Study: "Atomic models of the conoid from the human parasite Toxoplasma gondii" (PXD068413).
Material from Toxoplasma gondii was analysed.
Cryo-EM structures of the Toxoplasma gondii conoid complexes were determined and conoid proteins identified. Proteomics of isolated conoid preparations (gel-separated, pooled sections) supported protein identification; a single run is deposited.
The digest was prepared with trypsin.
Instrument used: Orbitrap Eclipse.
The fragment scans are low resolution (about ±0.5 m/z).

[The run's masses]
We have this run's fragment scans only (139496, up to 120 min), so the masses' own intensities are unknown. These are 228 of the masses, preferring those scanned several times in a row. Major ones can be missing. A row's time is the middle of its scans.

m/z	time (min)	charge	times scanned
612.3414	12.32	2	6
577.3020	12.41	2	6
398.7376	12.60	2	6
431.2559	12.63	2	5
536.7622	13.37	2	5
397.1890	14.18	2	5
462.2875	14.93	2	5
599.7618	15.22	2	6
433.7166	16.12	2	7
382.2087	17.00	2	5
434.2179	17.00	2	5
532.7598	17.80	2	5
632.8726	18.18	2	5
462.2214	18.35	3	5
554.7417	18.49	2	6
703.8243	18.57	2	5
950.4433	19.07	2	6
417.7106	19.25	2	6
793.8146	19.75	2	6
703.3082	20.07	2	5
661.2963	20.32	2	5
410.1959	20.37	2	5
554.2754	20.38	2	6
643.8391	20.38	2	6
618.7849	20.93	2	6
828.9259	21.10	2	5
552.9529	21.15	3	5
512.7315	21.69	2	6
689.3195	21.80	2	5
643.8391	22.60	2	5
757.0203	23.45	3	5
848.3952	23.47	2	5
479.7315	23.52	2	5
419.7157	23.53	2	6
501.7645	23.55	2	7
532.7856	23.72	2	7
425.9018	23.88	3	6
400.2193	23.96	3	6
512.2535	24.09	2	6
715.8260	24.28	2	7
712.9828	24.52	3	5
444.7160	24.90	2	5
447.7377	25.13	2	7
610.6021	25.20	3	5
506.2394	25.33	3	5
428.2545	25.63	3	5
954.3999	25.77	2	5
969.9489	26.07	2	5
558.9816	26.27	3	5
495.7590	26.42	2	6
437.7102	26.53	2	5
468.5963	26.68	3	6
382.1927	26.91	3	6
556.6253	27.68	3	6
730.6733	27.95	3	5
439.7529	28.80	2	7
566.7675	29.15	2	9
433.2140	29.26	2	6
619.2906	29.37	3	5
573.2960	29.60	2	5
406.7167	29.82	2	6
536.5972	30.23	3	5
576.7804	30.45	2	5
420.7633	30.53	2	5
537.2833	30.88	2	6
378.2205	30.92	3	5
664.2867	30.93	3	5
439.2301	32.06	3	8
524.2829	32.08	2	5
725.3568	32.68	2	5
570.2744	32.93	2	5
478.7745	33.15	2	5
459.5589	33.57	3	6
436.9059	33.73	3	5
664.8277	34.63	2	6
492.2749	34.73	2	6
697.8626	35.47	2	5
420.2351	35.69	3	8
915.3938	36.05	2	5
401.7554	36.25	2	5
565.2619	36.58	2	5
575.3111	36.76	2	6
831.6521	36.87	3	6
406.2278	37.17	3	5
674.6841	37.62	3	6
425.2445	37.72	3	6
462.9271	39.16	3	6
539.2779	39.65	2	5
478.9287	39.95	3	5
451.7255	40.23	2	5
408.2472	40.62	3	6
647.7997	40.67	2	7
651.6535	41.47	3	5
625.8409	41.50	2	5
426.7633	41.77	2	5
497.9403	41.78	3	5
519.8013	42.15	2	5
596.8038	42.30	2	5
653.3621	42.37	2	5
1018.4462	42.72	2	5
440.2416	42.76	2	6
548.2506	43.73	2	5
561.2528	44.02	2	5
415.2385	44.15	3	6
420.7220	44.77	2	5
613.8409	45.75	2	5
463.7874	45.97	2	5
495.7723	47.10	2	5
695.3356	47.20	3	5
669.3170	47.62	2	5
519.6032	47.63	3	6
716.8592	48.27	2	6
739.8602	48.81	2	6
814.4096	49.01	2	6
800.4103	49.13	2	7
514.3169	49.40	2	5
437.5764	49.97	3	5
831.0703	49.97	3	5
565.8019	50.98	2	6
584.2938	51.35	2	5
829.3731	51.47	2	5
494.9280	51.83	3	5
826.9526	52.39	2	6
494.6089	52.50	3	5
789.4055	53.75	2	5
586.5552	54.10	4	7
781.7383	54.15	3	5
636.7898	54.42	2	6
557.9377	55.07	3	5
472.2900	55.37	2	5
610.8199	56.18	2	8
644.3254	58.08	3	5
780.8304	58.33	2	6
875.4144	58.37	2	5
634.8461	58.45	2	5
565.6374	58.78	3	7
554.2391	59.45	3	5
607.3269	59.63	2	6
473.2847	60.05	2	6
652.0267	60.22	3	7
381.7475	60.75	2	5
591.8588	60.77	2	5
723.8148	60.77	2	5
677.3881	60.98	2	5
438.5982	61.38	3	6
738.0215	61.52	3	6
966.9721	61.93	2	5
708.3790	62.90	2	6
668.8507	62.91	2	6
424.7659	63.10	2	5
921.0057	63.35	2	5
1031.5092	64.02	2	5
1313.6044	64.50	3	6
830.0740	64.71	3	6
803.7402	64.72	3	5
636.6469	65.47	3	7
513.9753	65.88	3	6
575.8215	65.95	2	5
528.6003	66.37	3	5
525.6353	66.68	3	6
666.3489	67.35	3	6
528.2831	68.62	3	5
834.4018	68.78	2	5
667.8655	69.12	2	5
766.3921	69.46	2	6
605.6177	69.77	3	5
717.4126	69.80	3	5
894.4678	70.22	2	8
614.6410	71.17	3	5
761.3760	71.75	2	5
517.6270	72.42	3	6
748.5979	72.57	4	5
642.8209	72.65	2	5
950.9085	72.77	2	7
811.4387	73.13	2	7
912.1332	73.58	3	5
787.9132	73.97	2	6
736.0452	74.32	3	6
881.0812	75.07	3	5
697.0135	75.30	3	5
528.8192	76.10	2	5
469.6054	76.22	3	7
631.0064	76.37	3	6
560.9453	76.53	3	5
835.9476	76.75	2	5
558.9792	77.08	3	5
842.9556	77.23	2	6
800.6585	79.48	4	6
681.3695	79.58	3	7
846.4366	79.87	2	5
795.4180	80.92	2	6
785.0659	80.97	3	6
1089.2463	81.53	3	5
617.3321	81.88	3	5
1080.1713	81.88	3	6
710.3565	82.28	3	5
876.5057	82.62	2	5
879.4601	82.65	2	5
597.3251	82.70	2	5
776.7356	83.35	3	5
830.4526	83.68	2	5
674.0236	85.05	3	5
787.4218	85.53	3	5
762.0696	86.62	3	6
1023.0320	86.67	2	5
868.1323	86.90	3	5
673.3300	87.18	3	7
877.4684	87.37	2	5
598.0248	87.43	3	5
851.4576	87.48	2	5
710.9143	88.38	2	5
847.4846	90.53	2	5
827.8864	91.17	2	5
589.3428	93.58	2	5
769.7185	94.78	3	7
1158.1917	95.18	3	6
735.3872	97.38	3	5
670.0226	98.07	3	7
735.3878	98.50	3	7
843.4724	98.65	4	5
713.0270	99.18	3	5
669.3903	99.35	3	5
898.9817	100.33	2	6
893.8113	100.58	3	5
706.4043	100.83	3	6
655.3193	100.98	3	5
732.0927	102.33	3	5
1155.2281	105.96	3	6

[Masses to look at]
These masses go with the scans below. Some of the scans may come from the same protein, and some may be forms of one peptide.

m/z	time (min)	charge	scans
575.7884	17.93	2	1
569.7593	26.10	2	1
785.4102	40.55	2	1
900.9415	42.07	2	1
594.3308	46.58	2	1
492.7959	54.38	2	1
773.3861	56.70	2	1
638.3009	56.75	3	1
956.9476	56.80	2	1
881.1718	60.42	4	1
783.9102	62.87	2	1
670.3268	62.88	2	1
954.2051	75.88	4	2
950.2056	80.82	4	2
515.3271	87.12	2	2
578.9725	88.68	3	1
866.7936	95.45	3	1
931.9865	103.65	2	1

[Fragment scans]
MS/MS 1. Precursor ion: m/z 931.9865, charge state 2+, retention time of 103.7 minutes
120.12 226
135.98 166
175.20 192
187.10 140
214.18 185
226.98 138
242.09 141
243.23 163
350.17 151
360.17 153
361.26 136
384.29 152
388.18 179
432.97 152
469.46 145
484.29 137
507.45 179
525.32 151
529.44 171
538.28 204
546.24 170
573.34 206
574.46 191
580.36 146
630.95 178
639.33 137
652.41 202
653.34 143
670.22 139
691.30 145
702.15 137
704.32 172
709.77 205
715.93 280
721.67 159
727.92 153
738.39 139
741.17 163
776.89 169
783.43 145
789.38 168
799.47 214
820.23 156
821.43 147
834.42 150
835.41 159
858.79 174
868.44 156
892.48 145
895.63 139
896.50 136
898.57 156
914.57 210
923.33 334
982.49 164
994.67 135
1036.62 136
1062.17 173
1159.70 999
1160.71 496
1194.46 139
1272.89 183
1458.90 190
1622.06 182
Top hit: QLYGELPLEEALFGAGR (99%)
Fragment ions:
- imm F, 120.12
- imm Y, 135.98
- y1, 175.20
- a2 or y2-H2O, 214.18
- b2, 242.09
- y4, 360.17
- b3-NH3, 388.18
- y5, 507.45
- b5-H2O, 573.34
- y11++, 580.36
- y7, 691.30
- b6, 704.32
- b7-H2O, 783.43
- b8, 914.57
- precursor-H2O++, 923.33
- y11, 1159.70
- y11 isotope, 1160.71
- y12, 1272.89
- y14, 1458.90
- y15, 1622.06

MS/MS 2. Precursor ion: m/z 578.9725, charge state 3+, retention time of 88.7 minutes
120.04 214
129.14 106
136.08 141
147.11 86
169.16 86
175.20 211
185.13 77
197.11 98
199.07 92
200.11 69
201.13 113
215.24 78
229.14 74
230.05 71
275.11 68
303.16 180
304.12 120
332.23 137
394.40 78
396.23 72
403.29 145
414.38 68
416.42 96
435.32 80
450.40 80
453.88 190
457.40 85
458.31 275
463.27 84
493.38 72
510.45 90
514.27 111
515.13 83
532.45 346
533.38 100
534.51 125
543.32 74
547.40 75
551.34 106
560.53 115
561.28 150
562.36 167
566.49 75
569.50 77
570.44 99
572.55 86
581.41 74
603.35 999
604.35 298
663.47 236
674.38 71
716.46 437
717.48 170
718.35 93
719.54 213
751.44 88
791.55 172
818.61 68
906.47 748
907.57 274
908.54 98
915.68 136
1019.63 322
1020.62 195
Top hit: DPLHVSAADILAEVER (99%)
Fragment ions:
- y1, 175.20
- a2, 185.13
- b8++, 396.23
- y3, 403.29
- a4, 435.32
- b9++, 453.88
- b4, 463.27
- b10++, 510.45
- y4, 532.45
- y4 isotope, 533.38
- b5, 562.36
- y5, 603.35
- y5 isotope, 604.35
- y6, 716.46
- y6 isotope, 717.48
- b8, 791.55
- b9, 906.47
- b9 isotope, 907.57
- b10, 1019.63
- b10 isotope, 1020.62

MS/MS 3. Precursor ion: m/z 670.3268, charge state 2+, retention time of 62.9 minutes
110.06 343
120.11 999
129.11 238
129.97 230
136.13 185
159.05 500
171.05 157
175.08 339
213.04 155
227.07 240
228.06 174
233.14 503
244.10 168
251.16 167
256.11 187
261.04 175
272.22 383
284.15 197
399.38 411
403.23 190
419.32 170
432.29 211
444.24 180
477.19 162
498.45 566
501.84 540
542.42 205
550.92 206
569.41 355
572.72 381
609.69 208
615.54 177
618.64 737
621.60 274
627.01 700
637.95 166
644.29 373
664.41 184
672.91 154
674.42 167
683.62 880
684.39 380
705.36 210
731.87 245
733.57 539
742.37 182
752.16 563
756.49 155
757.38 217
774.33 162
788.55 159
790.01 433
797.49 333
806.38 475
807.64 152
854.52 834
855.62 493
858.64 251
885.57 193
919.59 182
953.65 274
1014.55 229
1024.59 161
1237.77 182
Top hit: WSFLTNM(ox)ATPR (99%)
Fragment ions:
- imm F, 120.11
- y1, 175.08
- b2-H2O, 256.11
- y2, 272.22
- b3-H2O, 403.23
- y4, 444.24
- y6, 705.36
- y7, 806.38
- y8, 919.59

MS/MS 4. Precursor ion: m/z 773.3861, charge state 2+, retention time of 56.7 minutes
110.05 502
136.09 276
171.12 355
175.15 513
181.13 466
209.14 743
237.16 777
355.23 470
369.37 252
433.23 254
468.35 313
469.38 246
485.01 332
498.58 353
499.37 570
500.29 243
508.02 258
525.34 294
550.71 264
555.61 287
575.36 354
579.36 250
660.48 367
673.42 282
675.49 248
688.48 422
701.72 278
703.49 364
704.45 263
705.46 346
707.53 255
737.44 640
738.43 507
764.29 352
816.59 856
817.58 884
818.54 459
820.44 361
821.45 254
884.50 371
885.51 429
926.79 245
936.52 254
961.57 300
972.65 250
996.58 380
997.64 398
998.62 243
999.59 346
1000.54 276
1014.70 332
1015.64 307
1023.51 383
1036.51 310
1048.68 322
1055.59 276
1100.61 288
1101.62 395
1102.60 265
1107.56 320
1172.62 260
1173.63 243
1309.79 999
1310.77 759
Top hit: no confident match

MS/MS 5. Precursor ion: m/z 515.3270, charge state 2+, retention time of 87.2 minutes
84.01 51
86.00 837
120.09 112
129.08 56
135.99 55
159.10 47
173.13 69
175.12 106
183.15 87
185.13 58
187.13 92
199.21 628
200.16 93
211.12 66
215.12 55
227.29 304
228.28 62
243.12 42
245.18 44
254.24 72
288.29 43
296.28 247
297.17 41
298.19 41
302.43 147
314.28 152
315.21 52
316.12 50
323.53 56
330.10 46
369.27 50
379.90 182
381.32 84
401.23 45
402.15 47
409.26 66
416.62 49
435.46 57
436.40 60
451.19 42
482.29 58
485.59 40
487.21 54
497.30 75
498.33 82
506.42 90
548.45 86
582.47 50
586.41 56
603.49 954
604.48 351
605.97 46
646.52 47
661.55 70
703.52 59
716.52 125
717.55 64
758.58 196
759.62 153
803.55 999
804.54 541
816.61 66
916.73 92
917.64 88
Top hit: LLSLPAFLR (99%)
Fragment ions:
- imm F, 120.09
- y1, 175.12
- a2, 199.21
- b2, 227.29
- y2, 288.29
- b3-H2O, 296.28
- y5++, 302.43
- b3, 314.28
- y3, 435.46
- y5-NH3, 586.41
- y5, 603.49
- y5 isotope, 604.48
- y6, 716.52
- y6 isotope, 717.55
- y7, 803.55
- y7 isotope, 804.54
- y8, 916.73

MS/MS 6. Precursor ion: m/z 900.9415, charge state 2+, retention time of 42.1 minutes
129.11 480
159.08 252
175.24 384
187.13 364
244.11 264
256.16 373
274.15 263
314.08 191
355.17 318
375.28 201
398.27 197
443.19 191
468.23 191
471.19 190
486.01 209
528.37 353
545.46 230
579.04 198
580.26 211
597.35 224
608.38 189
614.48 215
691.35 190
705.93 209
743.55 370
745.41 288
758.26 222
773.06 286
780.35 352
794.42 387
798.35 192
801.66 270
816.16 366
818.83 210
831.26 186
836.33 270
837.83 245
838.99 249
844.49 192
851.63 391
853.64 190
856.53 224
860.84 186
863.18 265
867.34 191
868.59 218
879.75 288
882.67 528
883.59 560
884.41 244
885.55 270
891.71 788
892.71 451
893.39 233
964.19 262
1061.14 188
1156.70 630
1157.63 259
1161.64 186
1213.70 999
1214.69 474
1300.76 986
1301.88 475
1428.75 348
Top hit: SVSVQSGPGGEAEAVAAER (99%)
Fragment ions:
- a2, 159.08
- y1, 175.24
- b2, 187.13
- b3-H2O, 256.16
- b3, 274.15
- b4-H2O, 355.17
- y3, 375.28
- y5, 545.46
- y12++, 579.04
- y7, 745.41
- b10, 856.53
- precursor-H2O++, 891.71
- y12, 1156.70
- y12 isotope, 1157.63
- y13, 1213.70
- y13 isotope, 1214.69
- y14, 1300.76
- y14 isotope, 1301.88
- y15, 1428.75

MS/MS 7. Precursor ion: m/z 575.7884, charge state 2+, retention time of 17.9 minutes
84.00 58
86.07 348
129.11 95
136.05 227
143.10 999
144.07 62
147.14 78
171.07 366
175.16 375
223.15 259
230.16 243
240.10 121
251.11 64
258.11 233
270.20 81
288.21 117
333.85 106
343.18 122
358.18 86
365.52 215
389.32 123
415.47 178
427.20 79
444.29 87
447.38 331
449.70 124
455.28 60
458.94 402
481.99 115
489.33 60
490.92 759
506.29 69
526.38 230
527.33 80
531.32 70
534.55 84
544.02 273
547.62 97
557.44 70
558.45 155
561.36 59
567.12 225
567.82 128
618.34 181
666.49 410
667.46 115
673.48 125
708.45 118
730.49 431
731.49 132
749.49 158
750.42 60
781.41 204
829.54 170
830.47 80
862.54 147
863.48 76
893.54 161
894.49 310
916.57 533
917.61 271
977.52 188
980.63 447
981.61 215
Top hit: GISYGM(ox)HTIR (99%)
Fragment ions:
- imm L/I, 86.07
- imm Y, 136.05
- a2, 143.10
- b2, 171.07
- y1, 175.16
- a3, 230.16
- b3-H2O, 240.10
- b3, 258.11
- y2-H2O, 270.20
- y2, 288.21
- y3, 389.32
- y7++, 447.38
- y8++, 490.92
- y4, 526.38
- y4 isotope, 527.33
- y9++, 547.62
- precursor-H2O++, 567.12
- y5, 673.48
- y6, 730.49
- y6 isotope, 731.49
- y7, 893.54
- y8, 980.63
- y8 isotope, 981.61

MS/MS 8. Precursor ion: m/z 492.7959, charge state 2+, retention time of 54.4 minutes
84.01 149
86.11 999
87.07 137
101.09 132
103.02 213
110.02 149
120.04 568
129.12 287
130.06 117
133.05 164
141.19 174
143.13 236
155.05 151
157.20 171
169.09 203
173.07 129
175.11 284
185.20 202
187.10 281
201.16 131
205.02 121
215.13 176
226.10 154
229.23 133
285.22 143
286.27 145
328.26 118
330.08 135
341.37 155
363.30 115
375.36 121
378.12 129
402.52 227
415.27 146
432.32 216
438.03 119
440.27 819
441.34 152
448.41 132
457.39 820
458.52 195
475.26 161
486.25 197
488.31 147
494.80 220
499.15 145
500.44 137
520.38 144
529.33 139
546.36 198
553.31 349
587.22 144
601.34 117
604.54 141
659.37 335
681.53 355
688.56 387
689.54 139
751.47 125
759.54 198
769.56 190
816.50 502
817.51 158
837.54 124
Top hit: APGASLLSLR (99%)
Fragment ions:
- imm L/I, 86.11
- a2, 141.19
- b2, 169.09
- y1, 175.11
- b3, 226.10
- y3, 375.36
- y9++, 457.39
- y4, 488.31
- y5, 601.34
- y6, 688.56
- y6 isotope, 689.54
- y7, 759.54
- y8, 816.50
- y8 isotope, 817.51

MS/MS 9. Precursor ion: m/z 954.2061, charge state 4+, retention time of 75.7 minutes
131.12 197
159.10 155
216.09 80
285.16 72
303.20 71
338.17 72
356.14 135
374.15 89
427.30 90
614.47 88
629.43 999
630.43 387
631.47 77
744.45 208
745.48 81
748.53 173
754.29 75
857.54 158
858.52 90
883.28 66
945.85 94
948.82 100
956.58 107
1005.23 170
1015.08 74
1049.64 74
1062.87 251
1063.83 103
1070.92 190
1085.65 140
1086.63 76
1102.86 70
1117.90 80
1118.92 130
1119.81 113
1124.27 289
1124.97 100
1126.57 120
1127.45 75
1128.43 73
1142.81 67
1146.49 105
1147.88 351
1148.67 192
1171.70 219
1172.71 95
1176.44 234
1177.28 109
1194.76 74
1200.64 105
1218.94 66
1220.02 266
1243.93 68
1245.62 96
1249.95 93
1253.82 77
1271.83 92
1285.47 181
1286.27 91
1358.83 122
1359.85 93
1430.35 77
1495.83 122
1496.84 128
Top hit: SAGSAAC(cam)SFGHIVAM(ox)GGIDNSNVVHSSVEVLDPQTQR (99%)
Fragment ions:
- a2, 131.12
- b2, 159.10
- b3, 216.09
- b5-H2O, 356.14
- b5, 374.15
- b6-H2O, 427.30
- y5, 629.43
- y5 isotope, 630.43
- y6, 744.45
- y6 isotope, 745.48
- y13++, 748.53
- y7, 857.54
- y7 isotope, 858.52
- y8, 956.58
- y18++, 1005.23
- y19++ or b32+++, 1062.87
- y30+++, 1070.92
- y9, 1085.65
- y9 isotope, 1086.63
- y31+++, 1124.27
- b12, 1146.49
- y21++, 1147.88
- y33+++ or b35+++, 1171.70
- y22++, 1176.44
- y34+++, 1200.64
- b13, 1245.62
- y23++, 1249.95
- y11-H2O, 1253.82
- y11, 1271.83
- y24++, 1285.47
- y12, 1358.83
- y12 isotope, 1359.85
- y13, 1495.83
- y13 isotope, 1496.84

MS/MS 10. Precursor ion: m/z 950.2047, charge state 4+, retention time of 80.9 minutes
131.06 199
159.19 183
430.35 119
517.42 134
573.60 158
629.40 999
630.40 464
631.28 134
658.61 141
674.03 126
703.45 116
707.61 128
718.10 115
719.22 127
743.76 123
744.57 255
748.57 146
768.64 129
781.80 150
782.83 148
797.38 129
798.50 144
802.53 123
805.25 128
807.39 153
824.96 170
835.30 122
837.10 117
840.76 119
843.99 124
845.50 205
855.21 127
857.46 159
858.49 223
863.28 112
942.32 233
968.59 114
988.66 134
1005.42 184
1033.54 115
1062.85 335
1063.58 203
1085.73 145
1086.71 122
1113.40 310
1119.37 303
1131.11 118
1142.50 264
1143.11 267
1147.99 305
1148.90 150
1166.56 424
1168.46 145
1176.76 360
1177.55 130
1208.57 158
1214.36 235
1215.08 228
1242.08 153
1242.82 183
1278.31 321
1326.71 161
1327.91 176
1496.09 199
Against scan 9, the neutral mass is about 16.01 Da lighter. The peaks in common include scan 9's y5, y6, y7, y9, y13, y13++, y18++ and y21++. Shifted by that mass, divided by the ion's charge: scan 9's y23++ to 1242.08.
Top hit: SAGSAAC(cam)SFGHIVAMGGIDNSNVVHSSVEVLDPQTQR (90%)
Fragment ions:
- b2, 159.19
- b11++, 517.42
- y5, 629.40
- y5 isotope, 630.40
- y6, 744.57
- y13++, 748.57
- b17++, 781.80
- y7, 857.46
- y27+++, 968.59
- y18++, 1005.42
- b11, 1033.54
- y19++, 1062.85
- y9, 1085.73
- y9 isotope, 1086.71
- y20++, 1119.37
- y32+++, 1142.50
- y21++, 1147.99
- y35+++, 1214.36
- y23++, 1242.08
- y25++, 1326.71
- y13, 1496.09

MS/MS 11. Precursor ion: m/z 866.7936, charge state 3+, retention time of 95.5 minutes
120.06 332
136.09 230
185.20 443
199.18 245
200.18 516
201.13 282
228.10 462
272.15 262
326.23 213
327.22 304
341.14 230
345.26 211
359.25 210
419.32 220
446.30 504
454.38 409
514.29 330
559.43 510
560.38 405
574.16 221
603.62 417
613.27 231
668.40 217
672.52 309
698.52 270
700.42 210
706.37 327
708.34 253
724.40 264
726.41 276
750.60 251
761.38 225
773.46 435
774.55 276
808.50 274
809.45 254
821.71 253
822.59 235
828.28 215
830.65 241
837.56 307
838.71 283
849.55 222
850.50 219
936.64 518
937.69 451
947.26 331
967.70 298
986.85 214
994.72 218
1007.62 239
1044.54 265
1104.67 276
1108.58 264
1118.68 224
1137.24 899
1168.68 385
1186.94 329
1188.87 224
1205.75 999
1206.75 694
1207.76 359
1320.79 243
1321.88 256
Top hit: VLPEEGTPLLASADPTAYTILSSPR (99%)
Fragment ions:
- imm Y, 136.09
- a2, 185.20
- y2, 272.15
- y3, 359.25
- y4, 446.30
- y5, 559.43
- y11++, 603.62
- y6, 672.52
- b7, 726.41
- y7, 773.46
- y7 isotope, 774.55
- y8 or b9, 936.64
- y9, 1007.62
- y10, 1108.58
- y11, 1205.75
- y11 isotope, 1206.75
- y12, 1320.79

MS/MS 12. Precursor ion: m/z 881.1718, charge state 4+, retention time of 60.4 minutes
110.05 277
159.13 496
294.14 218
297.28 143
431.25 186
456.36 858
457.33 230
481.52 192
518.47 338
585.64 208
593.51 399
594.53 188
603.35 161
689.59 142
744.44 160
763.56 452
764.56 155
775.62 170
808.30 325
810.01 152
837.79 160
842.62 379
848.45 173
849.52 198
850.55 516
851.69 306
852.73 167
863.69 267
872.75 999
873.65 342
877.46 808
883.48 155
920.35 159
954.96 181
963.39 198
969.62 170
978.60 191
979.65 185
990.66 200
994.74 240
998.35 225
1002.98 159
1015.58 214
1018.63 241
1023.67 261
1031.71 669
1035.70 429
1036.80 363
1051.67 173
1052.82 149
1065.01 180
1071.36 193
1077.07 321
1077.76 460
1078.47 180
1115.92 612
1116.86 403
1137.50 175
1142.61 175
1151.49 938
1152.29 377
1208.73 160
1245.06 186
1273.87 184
Top hit: VGHHSTSDDSFQYRPSGELEAWGQSGIHPIAR (99%)
Fragment ions:
- imm H, 110.05
- imm W, 159.13
- b3, 294.14
- y5++, 297.28
- b4, 431.25
- y4, 456.36
- y4 isotope, 457.33
- b5 or y10++, 518.47
- y5, 593.51
- y5 isotope, 594.53
- b20+++, 744.44
- y7, 763.56
- y7 isotope, 764.56
- y8, 850.55
- y8 isotope, 851.69
- y9, 978.60
- b18++, 994.74
- y10-NH3, 1018.63
- b10, 1023.67
- y10, 1035.70
- y29+++, 1077.07
- b20++, 1115.92
- b21++, 1151.49

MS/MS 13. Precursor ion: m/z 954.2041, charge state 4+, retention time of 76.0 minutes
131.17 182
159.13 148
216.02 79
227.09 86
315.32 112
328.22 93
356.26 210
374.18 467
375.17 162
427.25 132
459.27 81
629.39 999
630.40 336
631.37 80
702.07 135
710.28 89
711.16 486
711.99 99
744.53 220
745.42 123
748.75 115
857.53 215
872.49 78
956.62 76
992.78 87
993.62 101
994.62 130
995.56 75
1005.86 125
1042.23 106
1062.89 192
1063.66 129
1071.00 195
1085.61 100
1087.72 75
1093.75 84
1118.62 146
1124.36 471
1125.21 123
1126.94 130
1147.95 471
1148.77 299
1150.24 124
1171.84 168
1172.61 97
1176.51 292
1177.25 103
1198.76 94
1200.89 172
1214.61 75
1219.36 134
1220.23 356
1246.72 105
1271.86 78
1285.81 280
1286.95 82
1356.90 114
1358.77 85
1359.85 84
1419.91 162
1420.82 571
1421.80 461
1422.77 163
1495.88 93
Same precursor as scan 9 and at about the same time. The peaks in common include scan 9's y7, y8, y9, y11, y12, y13, y22++ and y31+++.
Top hit: SAGSAAC(cam)SFGHIVAM(ox)GGIDNSNVVHSSVEVLDPQTQR (99%)
Fragment ions:
- a2, 131.17
- b2, 159.13
- b3, 216.02
- y5++, 315.32
- b5-H2O, 356.26
- b5, 374.18
- b5 isotope, 375.17
- b6-H2O, 427.25
- y5, 629.39
- y5 isotope, 630.40
- y6, 744.53
- y6 isotope, 745.42
- y7, 857.53
- y8, 956.62
- y28+++, 992.78
- y19++ or b32+++, 1062.89
- y9, 1085.61
- y31+++, 1124.36
- y21++ or y32+++, 1147.95
- y22++, 1176.51
- y11, 1271.86
- y12, 1358.77
- y12 isotope, 1359.85
- b29-H2O++, 1420.82
- y13, 1495.88

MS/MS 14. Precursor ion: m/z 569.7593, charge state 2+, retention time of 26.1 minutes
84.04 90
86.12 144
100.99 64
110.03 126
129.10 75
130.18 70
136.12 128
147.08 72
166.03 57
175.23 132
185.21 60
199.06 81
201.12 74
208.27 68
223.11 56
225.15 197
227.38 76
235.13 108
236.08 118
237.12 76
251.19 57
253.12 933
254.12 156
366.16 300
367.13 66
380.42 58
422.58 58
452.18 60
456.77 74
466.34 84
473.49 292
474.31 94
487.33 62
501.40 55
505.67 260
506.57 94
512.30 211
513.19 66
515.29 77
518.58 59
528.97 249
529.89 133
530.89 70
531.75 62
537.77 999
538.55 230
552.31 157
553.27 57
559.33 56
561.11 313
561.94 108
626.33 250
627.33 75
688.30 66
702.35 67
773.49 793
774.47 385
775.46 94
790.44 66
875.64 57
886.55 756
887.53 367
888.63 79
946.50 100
Top hit: DHLFC(cam)QYR (99%)
Fragment ions:
- imm L/I, 86.12
- imm H, 110.03
- imm Y, 136.12
- y1, 175.23
- a2, 225.15
- b2-H2O, 235.13
- b2, 253.12
- b3, 366.16
- b3 isotope, 367.13
- y3, 466.34
- y7++, 512.30
- precursor-H2O++, 561.11
- y4, 626.33
- y4 isotope, 627.33
- y5, 773.49
- y5 isotope, 774.47
- y6, 886.55
- y6 isotope, 887.53
- b7-H2O, 946.50

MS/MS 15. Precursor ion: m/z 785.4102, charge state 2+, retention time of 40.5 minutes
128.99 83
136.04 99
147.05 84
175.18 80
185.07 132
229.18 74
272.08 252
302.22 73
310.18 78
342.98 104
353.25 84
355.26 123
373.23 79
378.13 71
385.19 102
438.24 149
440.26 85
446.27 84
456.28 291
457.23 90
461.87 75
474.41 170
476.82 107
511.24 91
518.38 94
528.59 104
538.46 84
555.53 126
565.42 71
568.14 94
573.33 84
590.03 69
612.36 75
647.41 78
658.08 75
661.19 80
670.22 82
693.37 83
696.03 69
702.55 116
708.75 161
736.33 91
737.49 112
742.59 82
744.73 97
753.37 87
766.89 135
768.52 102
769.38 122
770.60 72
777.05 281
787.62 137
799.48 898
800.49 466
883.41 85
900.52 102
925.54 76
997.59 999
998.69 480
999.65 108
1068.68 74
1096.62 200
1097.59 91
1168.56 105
Top hit: TTSLAVPTPPSQNEK (99%)
Fragment ions:
- y1, 147.05
- a2, 175.18
- y3-NH3, 373.23
- b4-H2O, 385.19
- a5, 446.27
- b5-H2O, 456.28
- b5-H2O isotope, 457.23
- b5, 474.41
- y4, 518.38
- b6, 573.33
- y6, 702.55
- y7, 799.48
- y7 isotope, 800.49
- y8, 900.52
- y9, 997.59
- y9 isotope, 998.69
- y10, 1096.62
- y10 isotope, 1097.59

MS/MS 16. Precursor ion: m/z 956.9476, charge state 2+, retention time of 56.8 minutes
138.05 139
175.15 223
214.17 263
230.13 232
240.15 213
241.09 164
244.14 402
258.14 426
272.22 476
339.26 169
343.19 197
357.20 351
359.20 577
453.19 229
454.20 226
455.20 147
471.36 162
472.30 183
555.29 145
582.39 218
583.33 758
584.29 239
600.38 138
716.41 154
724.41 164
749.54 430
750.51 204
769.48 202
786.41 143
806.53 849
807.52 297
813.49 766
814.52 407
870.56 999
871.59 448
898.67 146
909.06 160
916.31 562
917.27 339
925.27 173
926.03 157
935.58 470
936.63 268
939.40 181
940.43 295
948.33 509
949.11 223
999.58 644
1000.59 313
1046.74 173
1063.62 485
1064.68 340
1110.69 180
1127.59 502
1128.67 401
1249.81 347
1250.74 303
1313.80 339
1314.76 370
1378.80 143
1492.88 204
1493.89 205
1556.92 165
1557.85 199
Top hit: QEVNEWQEGPPM(ox)ISPR (99%)
Fragment ions:
- y1, 175.15
- a2, 230.13
- b2-H2O, 240.15
- b2, 258.14
- y2, 272.22
- b3-H2O, 339.26
- b3, 357.20
- y3, 359.20
- b4-H2O, 453.19
- b4, 471.36
- y4, 472.30
- y10-H2O++, 555.29
- b5-H2O, 582.39
- b5-NH3, 583.33
- b5-NH3 isotope, 584.29
- b5, 600.38
- y6, 716.41
- b6-NH3, 769.48
- b6, 786.41
- y7, 813.49
- y7 isotope, 814.52
- y8, 870.56
- y8 isotope, 871.59
- precursor-H2O++, 948.33
- y9, 999.58
- y9 isotope, 1000.59
- y10, 1127.59
- y10 isotope, 1128.67
- y11, 1313.80
- y13, 1556.92
- y13 isotope, 1557.85

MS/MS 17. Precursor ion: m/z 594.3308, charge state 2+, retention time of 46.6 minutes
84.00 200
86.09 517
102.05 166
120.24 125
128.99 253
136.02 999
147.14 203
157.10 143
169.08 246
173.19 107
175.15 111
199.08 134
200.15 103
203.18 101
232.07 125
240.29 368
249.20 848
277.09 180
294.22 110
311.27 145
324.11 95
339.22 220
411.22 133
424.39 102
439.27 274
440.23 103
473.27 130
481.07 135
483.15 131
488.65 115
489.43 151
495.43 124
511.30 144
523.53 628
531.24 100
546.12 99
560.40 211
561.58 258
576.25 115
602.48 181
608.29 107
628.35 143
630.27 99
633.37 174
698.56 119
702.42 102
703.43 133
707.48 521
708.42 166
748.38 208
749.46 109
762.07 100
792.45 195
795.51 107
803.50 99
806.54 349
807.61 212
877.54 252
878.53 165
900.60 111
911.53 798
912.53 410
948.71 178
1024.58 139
Top hit: AAPAAVFASVQR (99%)
Fragment ions:
- imm F, 120.24
- y1, 175.15
- b3, 240.29
- b4, 311.27
- y4, 489.43
- y10++, 523.53
- y5, 560.40
- b7, 628.35
- y6, 707.48
- y6 isotope, 708.42
- y7, 806.54
- y7 isotope, 807.61
- y8, 877.54
- y8 isotope, 878.53
- y9, 948.71

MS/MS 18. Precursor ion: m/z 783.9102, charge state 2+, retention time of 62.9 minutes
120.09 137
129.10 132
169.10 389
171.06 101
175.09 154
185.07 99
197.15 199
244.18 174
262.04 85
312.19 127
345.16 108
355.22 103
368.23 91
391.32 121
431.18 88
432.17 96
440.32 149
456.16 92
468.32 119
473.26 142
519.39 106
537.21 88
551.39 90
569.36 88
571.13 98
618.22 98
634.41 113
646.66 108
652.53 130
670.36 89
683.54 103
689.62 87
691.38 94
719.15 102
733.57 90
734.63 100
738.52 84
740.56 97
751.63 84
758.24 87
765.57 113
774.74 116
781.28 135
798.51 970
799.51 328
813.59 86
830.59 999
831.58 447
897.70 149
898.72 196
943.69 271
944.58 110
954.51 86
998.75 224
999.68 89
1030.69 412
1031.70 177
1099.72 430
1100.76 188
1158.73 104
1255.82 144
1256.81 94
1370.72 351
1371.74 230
Top hit: SSSFQSLPVSSVVSR (99%)
Fragment ions:
- imm F, 120.09
- b2 or y1, 175.09
- b3-H2O or y2-H2O, 244.18
- b3 or y2, 262.04
- b4-H2O, 391.32
- b5-H2O, 519.39
- b5, 537.21
- y6, 634.41
- y7, 733.57
- y14++, 740.56
- y8-NH3, 813.59
- y8, 830.59
- y8 isotope, 831.58
- y9, 943.69
- y9 isotope, 944.58
- y10, 1030.69
- y10 isotope, 1031.70
- y11, 1158.73

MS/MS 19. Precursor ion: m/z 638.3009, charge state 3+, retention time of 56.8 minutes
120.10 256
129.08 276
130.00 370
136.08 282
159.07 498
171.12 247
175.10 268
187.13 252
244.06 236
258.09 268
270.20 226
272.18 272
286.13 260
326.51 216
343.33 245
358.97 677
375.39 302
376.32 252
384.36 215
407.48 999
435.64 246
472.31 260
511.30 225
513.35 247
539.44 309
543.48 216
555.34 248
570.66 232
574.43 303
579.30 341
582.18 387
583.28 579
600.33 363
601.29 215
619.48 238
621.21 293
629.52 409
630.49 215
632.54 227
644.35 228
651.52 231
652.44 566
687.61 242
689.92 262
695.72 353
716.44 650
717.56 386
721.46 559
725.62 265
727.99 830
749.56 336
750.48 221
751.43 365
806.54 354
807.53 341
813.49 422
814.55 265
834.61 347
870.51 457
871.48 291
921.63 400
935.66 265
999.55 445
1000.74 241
Same neutral mass as scan 16, in a different charge state and at about the same time. Recurring here: that scan's b5, y1, y2, y4, y6, y7, y8 and y9.
Top hit: QEVNEWQEGPPM(ox)ISPR (99%)
Fragment ions:
- imm W, 159.07
- y1, 175.10
- b2, 258.09
- y2, 272.18
- y6++, 358.97
- y7++, 407.48
- y8++, 435.64
- y4, 472.31
- b8-H2O++, 513.35
- y10-H2O++, 555.34
- b5-NH3, 583.28
- b5, 600.33
- y5, 619.48
- precursor-H2O+++, 632.54
- y6, 716.44
- y6 isotope, 717.56
- b12++, 721.46
- y7, 813.49
- y7 isotope, 814.55
- y8, 870.51
- y8 isotope, 871.48
- y9, 999.55
- y9 isotope, 1000.74

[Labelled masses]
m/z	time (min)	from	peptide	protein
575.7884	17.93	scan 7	GISYGM(ox)HTIR	2-oxoisovalerate dehydrogenase subunit alpha (S8GG59)
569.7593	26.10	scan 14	DHLFC(cam)QYR	2-oxoisovalerate dehydrogenase subunit alpha (S8GG59)
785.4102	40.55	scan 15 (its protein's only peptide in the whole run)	TTSLAVPTPPSQNEK	Transmembrane protein (A0A125YLF2) (rests on one peptide)
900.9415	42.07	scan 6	SVSVQSGPGGEAEAVAAER	Autophagy-related cysteine peptidase atg4, putative (S8F2H1)
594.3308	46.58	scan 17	AAPAAVFASVQR	Uncharacterized protein (S8G0I7)
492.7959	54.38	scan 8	APGASLLSLR	Autophagy-related cysteine peptidase atg4, putative (S8F2H1)
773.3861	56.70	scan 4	unknown	-
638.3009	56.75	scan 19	QEVNEWQEGPPM(ox)ISPR	Kelch repeat and K+ channel tetramerization domain containing protein (A0A7J6K2F7)
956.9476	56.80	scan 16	QEVNEWQEGPPM(ox)ISPR	Kelch repeat and K+ channel tetramerization domain containing protein (A0A7J6K2F7)
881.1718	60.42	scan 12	VGHHSTSDDSFQYRPSGELEAWGQSGIHPIAR	2-oxoisovalerate dehydrogenase subunit alpha (S8GG59)
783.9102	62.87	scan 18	SSSFQSLPVSSVVSR	Zinc finger, C3HC4 type (RING finger) domain-containing protein (S8G276)
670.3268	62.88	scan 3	WSFLTNM(ox)ATPR	Kelch repeat and K+ channel tetramerization domain containing protein (A0A7J6K2F7)
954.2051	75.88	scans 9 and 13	SAGSAAC(cam)SFGHIVAM(ox)GGIDNSNVVHSSVEVLDPQTQR	Kelch repeat and K+ channel tetramerization domain containing protein (A0A7J6K2F7)
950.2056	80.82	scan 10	SAGSAAC(cam)SFGHIVAMGGIDNSNVVHSSVEVLDPQTQR	Kelch repeat and K+ channel tetramerization domain containing protein (A0A7J6K2F7)
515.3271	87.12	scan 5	LLSLPAFLR	Uncharacterized protein (S8G0I7)
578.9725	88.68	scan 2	DPLHVSAADILAEVER	Uncharacterized protein (S8G0I7)
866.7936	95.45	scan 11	VLPEEGTPLLASADPTAYTILSSPR	Autophagy-related cysteine peptidase atg4, putative (S8F2H1)
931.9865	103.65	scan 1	QLYGELPLEEALFGAGR	Autophagy-related cysteine peptidase atg4, putative (S8F2H1)

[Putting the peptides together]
- Scans 1, 6, 8 and 11: 4 peptides of Autophagy-related cysteine peptidase atg4, putative (TGME49_206450, S8F2H1). These scans cover residues 780-789, 1525-1541, 2151-2175 and 2391-2409 of its 3752 residues.
- Scans 2, 5 and 17: 3 peptides of Uncharacterized protein (TGME49_248790, S8G0I7). These scans cover residues 10-21, 142-157 and 162-170 of its 243 residues.
- Scans 3, 9, 10, 13, 16 and 19: 3 peptides of Kelch repeat and K+ channel tetramerization domain containing protein (TGRH88_068680, A0A7J6K2F7). These scans cover residues 715-762 and 793-808 of its 818 residues.
- Scans 7, 12 and 14: 3 peptides of 2-oxoisovalerate dehydrogenase subunit alpha (TGME49_239490, S8GG59). These scans cover residues 274-281, 410-419 and 455-486 of its 571 residues.